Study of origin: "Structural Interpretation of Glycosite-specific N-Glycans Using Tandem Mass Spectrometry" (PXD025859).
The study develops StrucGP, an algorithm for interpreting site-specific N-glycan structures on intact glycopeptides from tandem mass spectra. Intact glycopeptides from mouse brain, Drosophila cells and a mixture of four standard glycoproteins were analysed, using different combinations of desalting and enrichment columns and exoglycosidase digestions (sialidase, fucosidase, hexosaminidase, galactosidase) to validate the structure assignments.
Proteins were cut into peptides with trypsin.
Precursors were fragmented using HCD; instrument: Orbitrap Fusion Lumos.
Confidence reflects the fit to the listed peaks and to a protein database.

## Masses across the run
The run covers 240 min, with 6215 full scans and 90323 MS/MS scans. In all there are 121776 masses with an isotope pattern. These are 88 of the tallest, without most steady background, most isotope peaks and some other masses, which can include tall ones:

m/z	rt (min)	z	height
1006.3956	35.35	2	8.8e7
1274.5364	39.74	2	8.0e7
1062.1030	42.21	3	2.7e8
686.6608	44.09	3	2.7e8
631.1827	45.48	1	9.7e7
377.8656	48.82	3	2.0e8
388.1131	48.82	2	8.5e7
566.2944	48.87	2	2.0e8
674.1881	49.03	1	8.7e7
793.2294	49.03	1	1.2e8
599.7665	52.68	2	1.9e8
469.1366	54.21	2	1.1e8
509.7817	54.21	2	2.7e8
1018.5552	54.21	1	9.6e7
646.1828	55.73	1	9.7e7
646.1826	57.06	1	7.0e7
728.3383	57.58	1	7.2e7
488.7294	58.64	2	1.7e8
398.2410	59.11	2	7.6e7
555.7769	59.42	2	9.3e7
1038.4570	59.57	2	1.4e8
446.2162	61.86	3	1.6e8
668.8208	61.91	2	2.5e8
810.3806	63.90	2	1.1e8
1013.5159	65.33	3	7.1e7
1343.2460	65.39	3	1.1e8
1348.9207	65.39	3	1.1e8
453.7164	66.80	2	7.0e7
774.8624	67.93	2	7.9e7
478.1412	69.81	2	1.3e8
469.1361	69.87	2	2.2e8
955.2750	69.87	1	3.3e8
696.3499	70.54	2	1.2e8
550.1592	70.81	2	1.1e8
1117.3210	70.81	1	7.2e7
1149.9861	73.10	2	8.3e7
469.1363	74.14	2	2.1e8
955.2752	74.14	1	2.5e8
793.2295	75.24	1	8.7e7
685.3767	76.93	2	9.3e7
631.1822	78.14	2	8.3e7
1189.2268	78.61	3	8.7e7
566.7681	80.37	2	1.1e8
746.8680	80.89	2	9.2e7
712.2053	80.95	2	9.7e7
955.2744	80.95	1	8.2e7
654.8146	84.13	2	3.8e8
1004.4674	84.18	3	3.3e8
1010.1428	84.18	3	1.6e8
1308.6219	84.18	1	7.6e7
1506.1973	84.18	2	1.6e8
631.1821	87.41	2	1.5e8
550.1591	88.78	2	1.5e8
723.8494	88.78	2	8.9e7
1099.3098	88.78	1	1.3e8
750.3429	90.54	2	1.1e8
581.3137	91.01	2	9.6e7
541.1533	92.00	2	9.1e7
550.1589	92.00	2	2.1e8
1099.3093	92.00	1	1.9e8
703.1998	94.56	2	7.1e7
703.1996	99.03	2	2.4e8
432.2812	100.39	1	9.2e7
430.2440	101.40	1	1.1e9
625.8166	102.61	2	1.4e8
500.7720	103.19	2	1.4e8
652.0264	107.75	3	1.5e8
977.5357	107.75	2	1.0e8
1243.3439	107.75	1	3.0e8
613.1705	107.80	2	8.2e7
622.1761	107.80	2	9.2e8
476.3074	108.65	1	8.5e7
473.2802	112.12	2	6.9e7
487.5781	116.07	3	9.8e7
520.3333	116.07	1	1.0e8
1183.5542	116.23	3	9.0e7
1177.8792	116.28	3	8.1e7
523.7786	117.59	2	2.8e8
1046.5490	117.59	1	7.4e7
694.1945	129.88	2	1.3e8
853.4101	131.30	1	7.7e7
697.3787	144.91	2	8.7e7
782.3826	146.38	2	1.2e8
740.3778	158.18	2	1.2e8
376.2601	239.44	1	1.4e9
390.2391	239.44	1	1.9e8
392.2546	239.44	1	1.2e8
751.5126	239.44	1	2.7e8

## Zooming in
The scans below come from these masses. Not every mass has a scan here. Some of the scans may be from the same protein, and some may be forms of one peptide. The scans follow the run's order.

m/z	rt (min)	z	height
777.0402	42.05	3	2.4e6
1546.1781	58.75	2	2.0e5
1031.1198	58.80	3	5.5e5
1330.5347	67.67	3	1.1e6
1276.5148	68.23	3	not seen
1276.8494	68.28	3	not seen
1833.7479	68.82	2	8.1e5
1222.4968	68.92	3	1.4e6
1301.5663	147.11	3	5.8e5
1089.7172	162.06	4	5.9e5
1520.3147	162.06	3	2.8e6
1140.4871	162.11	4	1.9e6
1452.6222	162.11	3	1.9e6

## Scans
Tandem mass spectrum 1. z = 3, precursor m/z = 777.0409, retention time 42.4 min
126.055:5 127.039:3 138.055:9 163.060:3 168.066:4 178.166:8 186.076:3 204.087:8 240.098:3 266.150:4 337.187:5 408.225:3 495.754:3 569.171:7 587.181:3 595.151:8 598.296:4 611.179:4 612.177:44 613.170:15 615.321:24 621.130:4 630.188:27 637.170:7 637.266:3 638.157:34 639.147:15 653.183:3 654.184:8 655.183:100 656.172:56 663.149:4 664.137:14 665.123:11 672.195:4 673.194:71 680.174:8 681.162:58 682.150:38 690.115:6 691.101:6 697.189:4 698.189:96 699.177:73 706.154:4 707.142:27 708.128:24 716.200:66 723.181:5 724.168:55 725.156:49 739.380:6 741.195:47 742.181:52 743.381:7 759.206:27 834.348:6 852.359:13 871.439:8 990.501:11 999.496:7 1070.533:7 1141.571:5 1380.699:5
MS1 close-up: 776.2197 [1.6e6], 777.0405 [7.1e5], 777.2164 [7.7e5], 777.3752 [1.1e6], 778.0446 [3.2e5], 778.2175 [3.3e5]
Proposed sequence: DFSQSSSLLNGGSGPGGDYKLSR, very low
Explained peaks: y15^2 at 739.380, y20^2 at 990.501, b8 at 852.359, b8-18 at 834.348

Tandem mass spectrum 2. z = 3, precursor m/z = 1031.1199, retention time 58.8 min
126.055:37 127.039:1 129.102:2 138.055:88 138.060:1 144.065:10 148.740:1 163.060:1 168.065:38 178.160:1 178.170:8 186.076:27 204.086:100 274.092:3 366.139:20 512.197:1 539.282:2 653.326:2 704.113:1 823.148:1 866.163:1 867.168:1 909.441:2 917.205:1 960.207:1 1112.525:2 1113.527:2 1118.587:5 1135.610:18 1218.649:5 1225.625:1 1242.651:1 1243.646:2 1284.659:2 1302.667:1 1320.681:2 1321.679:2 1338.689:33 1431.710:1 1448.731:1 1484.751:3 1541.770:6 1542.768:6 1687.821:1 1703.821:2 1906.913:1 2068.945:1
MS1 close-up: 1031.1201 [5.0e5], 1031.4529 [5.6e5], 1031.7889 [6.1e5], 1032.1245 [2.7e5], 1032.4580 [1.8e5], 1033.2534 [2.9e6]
Proposed sequence: IIAANNSGTFK plus an N-glycan near 1956 Da; its composition is open, high
Explained peaks: y5 at 539.282, y6 at 653.326, y9 at 909.441, y1-18 at 129.102, HexNAc fragment oxonium at 138.055, HexNAc fragment oxonium at 144.065, HexNAc-2H2O oxonium at 168.065, HexNAc-H2O oxonium at 186.076, HexNAc oxonium at 204.086, HexHexNAc oxonium at 366.139, HexHexNAcFuc oxonium at 512.197, Y0 at 1135.610, Y1 at 1338.689, Y1+Fuc at 1484.751, Y2 at 1541.770, Y2+Fuc at 1687.821, Y3 at 1703.821, Y2 isotope at 1542.768

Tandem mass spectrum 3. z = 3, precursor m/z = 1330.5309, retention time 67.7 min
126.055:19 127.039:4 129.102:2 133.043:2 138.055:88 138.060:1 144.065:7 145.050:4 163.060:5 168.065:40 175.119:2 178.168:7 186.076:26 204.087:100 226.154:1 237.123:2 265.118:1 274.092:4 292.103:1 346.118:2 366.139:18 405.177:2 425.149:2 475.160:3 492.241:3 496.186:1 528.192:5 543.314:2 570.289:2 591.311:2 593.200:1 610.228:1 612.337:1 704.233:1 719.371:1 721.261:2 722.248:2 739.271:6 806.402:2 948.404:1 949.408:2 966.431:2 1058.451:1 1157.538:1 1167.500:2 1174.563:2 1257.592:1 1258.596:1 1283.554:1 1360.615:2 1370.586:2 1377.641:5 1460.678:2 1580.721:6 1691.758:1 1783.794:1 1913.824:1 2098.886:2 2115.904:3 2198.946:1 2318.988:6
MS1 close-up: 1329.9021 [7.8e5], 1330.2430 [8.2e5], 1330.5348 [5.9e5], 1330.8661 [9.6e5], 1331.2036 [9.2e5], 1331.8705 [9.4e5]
Proposed sequence: TYC[Carbamidomethyl]ANEPLSN[Glycan:HexNAc4Hex6NeuAc1]C[Carbamidomethyl]SQVNR via the M+1 peak, high
Explained peaks: y1 at 175.119, y10 at 1174.563, b2 at 265.118, b3 at 425.149, b4 at 496.186, b5 at 610.228, b6 at 739.271, b8 at 949.408, y10-17 at 1157.538, b5-17 at 593.200, b6-18 at 721.261, b6-17 at 722.248, a2 at 237.123, HexNAc fragment oxonium at 138.055, HexNAc fragment oxonium at 144.065, HexNAc-2H2O oxonium at 168.065, HexNAc-H2O oxonium at 186.076, HexNAc oxonium at 204.087, NeuAc-H2O oxonium at 274.092, NeuAc oxonium at 292.103, HexHexNAc oxonium at 366.139, Hex2HexNAc oxonium at 528.192, Y1^2 at 1058.451, Y1 at 2115.904, Y2 at 2318.988, C[Carbamidomethyl]AN internal at 346.118, C[Carbamidomethyl]ANE internal at 475.160, immonium C(cam) at 133.043

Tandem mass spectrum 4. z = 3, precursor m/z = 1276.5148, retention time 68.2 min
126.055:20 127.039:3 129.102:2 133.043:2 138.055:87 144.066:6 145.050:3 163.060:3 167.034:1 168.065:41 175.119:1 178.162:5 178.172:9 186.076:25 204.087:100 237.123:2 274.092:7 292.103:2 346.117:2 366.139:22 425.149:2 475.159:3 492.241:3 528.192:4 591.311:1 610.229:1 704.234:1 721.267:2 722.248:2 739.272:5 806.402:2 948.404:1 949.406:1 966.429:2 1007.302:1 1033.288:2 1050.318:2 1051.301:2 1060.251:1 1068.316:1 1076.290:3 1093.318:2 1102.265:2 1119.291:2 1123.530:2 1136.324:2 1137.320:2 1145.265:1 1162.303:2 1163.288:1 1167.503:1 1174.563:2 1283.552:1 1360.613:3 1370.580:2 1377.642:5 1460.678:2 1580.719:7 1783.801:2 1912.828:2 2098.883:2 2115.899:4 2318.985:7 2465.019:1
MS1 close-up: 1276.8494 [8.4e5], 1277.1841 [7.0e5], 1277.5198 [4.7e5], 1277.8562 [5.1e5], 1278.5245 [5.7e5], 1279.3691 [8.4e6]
Proposed sequence: TYC[Carbamidomethyl]ANEPLSN[Glycan:HexNAc4Hex5NeuAc1]C[Carbamidomethyl]SQVNR via the M+1 peak, high
Explained peaks: y1 at 175.119, y10 at 1174.563, b3 at 425.149, b5 at 610.229, b6 at 739.272, b8 at 949.406, b6-18 at 721.267, b6-17 at 722.248, a2 at 237.123, HexNAc fragment oxonium at 138.055, HexNAc fragment oxonium at 144.066, HexNAc-2H2O oxonium at 168.065, HexNAc-H2O oxonium at 186.076, HexNAc oxonium at 204.087, NeuAc-H2O oxonium at 274.092, NeuAc oxonium at 292.103, HexHexNAc oxonium at 366.139, Hex2HexNAc oxonium at 528.192, Y0 at 1912.828, Y1 at 2115.899, Y2 at 2318.985, C[Carbamidomethyl]AN internal at 346.117, C[Carbamidomethyl]ANE internal at 475.159, immonium C(cam) at 133.043

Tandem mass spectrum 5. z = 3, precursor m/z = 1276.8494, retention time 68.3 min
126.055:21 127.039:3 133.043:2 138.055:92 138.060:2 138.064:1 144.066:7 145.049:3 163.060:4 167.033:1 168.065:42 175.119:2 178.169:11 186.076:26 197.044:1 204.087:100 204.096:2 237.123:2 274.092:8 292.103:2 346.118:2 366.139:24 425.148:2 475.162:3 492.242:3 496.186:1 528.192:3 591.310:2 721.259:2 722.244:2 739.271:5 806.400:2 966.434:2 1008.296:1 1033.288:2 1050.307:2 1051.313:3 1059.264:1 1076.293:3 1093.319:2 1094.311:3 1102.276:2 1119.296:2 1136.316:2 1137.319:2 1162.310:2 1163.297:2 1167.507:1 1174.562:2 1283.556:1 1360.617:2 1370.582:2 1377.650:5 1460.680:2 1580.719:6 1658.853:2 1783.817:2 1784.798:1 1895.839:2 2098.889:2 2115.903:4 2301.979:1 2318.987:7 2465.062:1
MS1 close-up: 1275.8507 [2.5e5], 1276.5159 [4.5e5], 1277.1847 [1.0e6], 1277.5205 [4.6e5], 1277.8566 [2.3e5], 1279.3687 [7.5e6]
Proposed sequence: TYC[Carbamidomethyl]ANEPLSN[Glycan:HexNAc4Hex5NeuAc1]C[Carbamidomethyl]SQVNR via the M+2 peak, high
Explained peaks: y1 at 175.119, y10 at 1174.562, b3 at 425.148, b4 at 496.186, b6 at 739.271, b6-18 at 721.259, b6-17 at 722.244, a2 at 237.123, HexNAc fragment oxonium at 138.055, HexNAc fragment oxonium at 144.066, HexNAc-2H2O oxonium at 168.065, HexNAc-H2O oxonium at 186.076, HexNAc oxonium at 204.087, NeuAc-H2O oxonium at 274.092, NeuAc oxonium at 292.103, HexHexNAc oxonium at 366.139, Hex2HexNAc oxonium at 528.192, Y1 at 2115.903, Y2 at 2318.987, C[Carbamidomethyl]AN internal at 346.118, C[Carbamidomethyl]ANE internal at 475.162, immonium C(cam) at 133.043

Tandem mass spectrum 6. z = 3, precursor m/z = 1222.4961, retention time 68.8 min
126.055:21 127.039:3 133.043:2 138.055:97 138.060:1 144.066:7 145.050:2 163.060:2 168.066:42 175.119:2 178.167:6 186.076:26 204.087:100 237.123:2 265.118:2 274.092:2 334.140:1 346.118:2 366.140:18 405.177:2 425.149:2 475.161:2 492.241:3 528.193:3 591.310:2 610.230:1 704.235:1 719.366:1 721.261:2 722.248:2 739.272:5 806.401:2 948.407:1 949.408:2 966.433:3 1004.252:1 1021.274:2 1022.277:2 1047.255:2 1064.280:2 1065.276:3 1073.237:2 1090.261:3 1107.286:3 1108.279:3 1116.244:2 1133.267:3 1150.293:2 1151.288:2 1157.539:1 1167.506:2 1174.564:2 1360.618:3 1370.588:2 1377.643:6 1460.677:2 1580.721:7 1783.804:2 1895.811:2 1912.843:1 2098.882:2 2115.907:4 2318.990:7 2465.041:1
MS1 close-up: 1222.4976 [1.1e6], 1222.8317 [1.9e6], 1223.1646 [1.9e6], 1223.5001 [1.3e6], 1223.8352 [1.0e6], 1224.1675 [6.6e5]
Proposed sequence: TYC[Carbamidomethyl]ANEPLSNC[Carbamidomethyl]SQVNR with an N-glycan of about 1753 Da, composition not settled, high
Explained peaks: y1 at 175.119, y10 at 1174.564, b2 at 265.118, b3 at 425.149, b5 at 610.230, b6 at 739.272, b8 at 949.408, y10-17 at 1157.539, b6-18 at 721.261, b6-17 at 722.248, a2 at 237.123, HexNAc fragment oxonium at 138.055, HexNAc fragment oxonium at 144.066, HexNAc-2H2O oxonium at 168.066, HexNAc-H2O oxonium at 186.076, HexNAc oxonium at 204.087, HexHexNAc oxonium at 366.140, Hex2HexNAc oxonium at 528.193, Y0 at 1912.843, Y1 at 2115.907, Y2 at 2318.990, Y2+Fuc at 2465.041, C[Carbamidomethyl]AN internal at 346.118, C[Carbamidomethyl]ANE internal at 475.161, immonium C(cam) at 133.043

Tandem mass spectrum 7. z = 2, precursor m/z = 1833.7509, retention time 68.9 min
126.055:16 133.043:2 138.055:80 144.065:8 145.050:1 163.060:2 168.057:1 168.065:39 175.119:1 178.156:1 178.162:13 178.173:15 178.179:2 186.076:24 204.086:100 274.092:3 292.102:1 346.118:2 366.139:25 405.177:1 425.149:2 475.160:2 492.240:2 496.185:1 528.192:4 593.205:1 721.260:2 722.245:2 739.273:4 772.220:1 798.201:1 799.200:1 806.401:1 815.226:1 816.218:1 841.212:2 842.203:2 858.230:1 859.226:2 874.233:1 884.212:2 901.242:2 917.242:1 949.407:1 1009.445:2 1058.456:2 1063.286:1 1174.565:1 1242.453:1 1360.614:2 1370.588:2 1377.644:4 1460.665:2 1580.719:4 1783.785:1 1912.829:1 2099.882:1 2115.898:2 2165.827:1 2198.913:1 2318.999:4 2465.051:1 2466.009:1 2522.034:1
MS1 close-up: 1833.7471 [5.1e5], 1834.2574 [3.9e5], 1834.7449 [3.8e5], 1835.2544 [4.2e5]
Proposed sequence: TYC[Carbamidomethyl]ANEPLSNC[Carbamidomethyl]SQVNR plus an N-glycan near 1753 Da; its composition is open, taking the precursor as the M+1 isotope peak, high
Explained peaks: y1 at 175.119, y10 at 1174.565, b3 at 425.149, b4 at 496.185, b6 at 739.273, b8 at 949.407, b5-17 at 593.205, b6-18 at 721.260, b6-17 at 722.245, HexNAc fragment oxonium at 138.055, HexNAc fragment oxonium at 144.065, HexNAc-2H2O oxonium at 168.065, HexNAc-H2O oxonium at 186.076, HexNAc oxonium at 204.086, HexHexNAc oxonium at 366.139, Hex2HexNAc oxonium at 528.192, Y1^2 at 1058.456, Y0 at 1912.829, Y1 at 2115.898, Y2 at 2318.999, Y2+Fuc at 2465.051, C[Carbamidomethyl]AN internal at 346.118, C[Carbamidomethyl]ANE internal at 475.160, immonium C(cam) at 133.043

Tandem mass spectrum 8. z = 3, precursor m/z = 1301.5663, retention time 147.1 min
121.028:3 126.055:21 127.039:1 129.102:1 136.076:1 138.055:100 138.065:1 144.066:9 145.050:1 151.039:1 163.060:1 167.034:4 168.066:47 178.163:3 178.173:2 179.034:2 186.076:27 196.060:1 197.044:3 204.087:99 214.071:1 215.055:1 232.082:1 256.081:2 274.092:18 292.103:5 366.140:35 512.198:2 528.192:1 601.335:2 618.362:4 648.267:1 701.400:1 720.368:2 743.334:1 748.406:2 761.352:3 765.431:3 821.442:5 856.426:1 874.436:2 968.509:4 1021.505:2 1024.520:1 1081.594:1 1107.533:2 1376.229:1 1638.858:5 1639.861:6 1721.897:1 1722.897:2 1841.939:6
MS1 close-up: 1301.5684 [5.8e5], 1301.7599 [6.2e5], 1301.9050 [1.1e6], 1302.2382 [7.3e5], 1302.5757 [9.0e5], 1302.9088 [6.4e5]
Proposed sequence: MTQESALIFPFLN[Glycan:HexNAc5Hex5Fuc1NeuAc1]K via the M+1 peak, high
Explained peaks: y5 at 618.362, y6 at 765.431, b6 at 648.267, b7 at 761.352, b8 at 874.436, b9 at 1021.505, y1-18 at 129.102, y5-17 at 601.335, y6-17 at 748.406, b7-18 at 743.334, b8-18 at 856.426, HexNAc fragment oxonium at 138.055, HexNAc fragment oxonium at 144.066, HexNAc-2H2O oxonium at 168.066, HexNAc-H2O oxonium at 186.076, HexNAc oxonium at 204.087, NeuAc-H2O oxonium at 274.092, NeuAc oxonium at 292.103, HexHexNAc oxonium at 366.140, HexHexNAcFuc oxonium at 512.198, Hex2HexNAc oxonium at 528.192, Y0 at 1638.858, Y1 at 1841.939, Y0 isotope at 1639.861

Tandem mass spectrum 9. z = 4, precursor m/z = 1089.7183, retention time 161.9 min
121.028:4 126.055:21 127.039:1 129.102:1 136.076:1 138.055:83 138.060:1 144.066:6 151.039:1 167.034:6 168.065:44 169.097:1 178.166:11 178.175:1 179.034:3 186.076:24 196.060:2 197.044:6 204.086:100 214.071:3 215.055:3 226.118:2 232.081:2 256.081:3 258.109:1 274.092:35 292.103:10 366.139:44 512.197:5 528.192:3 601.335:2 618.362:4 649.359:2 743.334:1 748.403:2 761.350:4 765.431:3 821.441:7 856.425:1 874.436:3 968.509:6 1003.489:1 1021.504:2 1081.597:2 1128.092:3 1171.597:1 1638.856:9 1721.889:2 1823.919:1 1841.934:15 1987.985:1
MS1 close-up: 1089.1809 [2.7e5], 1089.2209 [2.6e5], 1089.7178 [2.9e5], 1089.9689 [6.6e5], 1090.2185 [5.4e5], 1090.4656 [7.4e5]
Proposed sequence: MTQESALIFPFLN[Glycan:HexNAc5Hex6Fuc1NeuAc2]K via the M+1 peak, high
Explained peaks: y5 at 618.362, y6 at 765.431, b7 at 761.350, b8 at 874.436, b9 at 1021.504, y1-18 at 129.102, y5-17 at 601.335, y6-17 at 748.403, b7-18 at 743.334, b8-18 at 856.425, b9-18 at 1003.489, HexNAc fragment oxonium at 138.055, HexNAc fragment oxonium at 144.066, HexNAc-2H2O oxonium at 168.065, HexNAc-H2O oxonium at 186.076, HexNAc oxonium at 204.086, NeuAc-H2O oxonium at 274.092, NeuAc oxonium at 292.103, HexHexNAc oxonium at 366.139, HexHexNAcFuc oxonium at 512.197, Hex2HexNAc oxonium at 528.192, Y0 at 1638.856, Y1 at 1841.934, Y1+Fuc at 1987.985, QE internal at 258.109

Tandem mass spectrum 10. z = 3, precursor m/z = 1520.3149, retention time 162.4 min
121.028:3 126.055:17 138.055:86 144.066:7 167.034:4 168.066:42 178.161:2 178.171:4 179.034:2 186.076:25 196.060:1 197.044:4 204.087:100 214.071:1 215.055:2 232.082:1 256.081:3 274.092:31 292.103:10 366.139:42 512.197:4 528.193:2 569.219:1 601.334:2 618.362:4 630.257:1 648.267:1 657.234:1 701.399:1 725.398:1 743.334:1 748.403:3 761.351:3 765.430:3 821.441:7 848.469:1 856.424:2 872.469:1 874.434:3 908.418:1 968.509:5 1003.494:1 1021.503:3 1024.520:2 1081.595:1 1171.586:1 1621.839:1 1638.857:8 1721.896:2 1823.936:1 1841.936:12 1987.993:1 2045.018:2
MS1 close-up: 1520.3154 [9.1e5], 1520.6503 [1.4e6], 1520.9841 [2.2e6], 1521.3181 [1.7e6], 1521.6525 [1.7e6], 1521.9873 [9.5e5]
Proposed sequence: MTQESALIFPFLN[Glycan:HexNAc6Hex6Fuc1NeuAc2]K via the M+1 peak, high
Explained peaks: y5 at 618.362, y6 at 765.430, b6 at 648.267, b7 at 761.351, b8 at 874.434, b9 at 1021.503, y5-17 at 601.334, y6-17 at 748.403, b6-18 at 630.257, b7-18 at 743.334, b8-18 at 856.424, b9-18 at 1003.494, HexNAc fragment oxonium at 138.055, HexNAc fragment oxonium at 144.066, HexNAc-2H2O oxonium at 168.066, HexNAc-H2O oxonium at 186.076, HexNAc oxonium at 204.087, NeuAc-H2O oxonium at 274.092, NeuAc oxonium at 292.103, HexHexNAc oxonium at 366.139, HexHexNAcFuc oxonium at 512.197, Hex2HexNAc oxonium at 528.193, HexHexNAcNeuAc oxonium at 657.234, Y0 at 1638.857, Y1 at 1841.936, Y1+Fuc at 1987.993, Y2 at 2045.018

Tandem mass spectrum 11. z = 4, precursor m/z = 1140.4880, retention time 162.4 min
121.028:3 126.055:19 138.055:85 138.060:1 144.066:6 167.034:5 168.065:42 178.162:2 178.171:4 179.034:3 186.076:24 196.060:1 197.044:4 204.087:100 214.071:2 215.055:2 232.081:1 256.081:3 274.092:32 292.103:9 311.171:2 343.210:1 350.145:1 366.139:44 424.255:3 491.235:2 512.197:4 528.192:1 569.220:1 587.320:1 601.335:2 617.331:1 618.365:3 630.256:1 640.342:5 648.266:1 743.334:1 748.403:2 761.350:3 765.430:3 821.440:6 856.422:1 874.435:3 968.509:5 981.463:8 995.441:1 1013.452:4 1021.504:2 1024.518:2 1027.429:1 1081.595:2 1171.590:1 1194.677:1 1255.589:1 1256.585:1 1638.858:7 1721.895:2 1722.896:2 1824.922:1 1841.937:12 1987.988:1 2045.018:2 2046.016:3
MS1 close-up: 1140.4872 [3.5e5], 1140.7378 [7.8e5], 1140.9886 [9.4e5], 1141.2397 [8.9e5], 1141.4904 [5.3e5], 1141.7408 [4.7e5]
Proposed sequence: MTQESALIFPFLN[Glycan:HexNAc6Hex6Fuc1NeuAc2]K via the M+1 peak, high
Explained peaks: y5 at 618.365, y6 at 765.430, b6 at 648.266, b7 at 761.350, b8 at 874.435, b9 at 1021.504, y5-17 at 601.335, y6-17 at 748.403, b6-18 at 630.256, b7-18 at 743.334, b8-18 at 856.422, HexNAc fragment oxonium at 138.055, HexNAc fragment oxonium at 144.066, HexNAc-2H2O oxonium at 168.065, HexNAc-H2O oxonium at 186.076, HexNAc oxonium at 204.087, NeuAc-H2O oxonium at 274.092, NeuAc oxonium at 292.103, HexHexNAc oxonium at 366.139, HexHexNAcFuc oxonium at 512.197, Hex2HexNAc oxonium at 528.192, Y0 at 1638.858, Y1 at 1841.937, Y1+Fuc at 1987.988, Y2 at 2045.018, Y2 isotope at 2046.016

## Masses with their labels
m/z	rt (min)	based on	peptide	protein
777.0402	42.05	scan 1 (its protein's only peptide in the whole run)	DFSQSSSLLNGGSGPGGDYKLSR (only a guess)	NEFM, if the peptide is right (rests on one peptide)
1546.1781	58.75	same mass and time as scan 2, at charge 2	IIAANNSGTFK, glycosylated (about 1956 Da of glycan, composition uncertain)	Chl1
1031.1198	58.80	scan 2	IIAANNSGTFK, glycosylated (about 1956 Da of glycan, composition uncertain)	Chl1
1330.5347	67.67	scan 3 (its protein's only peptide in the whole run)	TYC[Carbamidomethyl]ANEPLSN[Glycan:HexNAc4Hex6NeuAc1]C[Carbamidomethyl]SQVNR via the M+1 peak	Cd164 (rests on one peptide)
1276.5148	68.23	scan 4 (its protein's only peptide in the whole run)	TYC[Carbamidomethyl]ANEPLSN[Glycan:HexNAc4Hex5NeuAc1]C[Carbamidomethyl]SQVNR via the M+1 peak	Cd164 (rests on one peptide)
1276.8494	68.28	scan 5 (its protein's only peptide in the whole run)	TYC[Carbamidomethyl]ANEPLSN[Glycan:HexNAc4Hex5NeuAc1]C[Carbamidomethyl]SQVNR via the M+2 peak	Cd164 (rests on one peptide)
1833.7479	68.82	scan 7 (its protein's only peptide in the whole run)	TYC[Carbamidomethyl]ANEPLSNC[Carbamidomethyl]SQVNR, glycosylated (about 1753 Da of glycan, composition uncertain), taking the precursor as the M+1 isotope peak	Cd164 (rests on one peptide)
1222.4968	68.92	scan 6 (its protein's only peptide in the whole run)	TYC[Carbamidomethyl]ANEPLSNC[Carbamidomethyl]SQVNR carrying about 1753 Da of N-glycan of unsettled composition	Cd164 (rests on one peptide)
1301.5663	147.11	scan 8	MTQESALIFPFLN[Glycan:HexNAc5Hex5Fuc1NeuAc1]K via the M+1 peak	Cadm3
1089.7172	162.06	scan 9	MTQESALIFPFLN[Glycan:HexNAc5Hex6Fuc1NeuAc2]K via the M+1 peak	Cadm3
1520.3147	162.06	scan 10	MTQESALIFPFLN[Glycan:HexNAc6Hex6Fuc1NeuAc2]K via the M+1 peak	Cadm3
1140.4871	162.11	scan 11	MTQESALIFPFLN[Glycan:HexNAc6Hex6Fuc1NeuAc2]K via the M+1 peak	Cadm3
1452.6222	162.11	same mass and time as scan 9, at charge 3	MTQESALIFPFLN[Glycan:HexNAc5Hex6Fuc1NeuAc2]K via the M+1 peak	Cadm3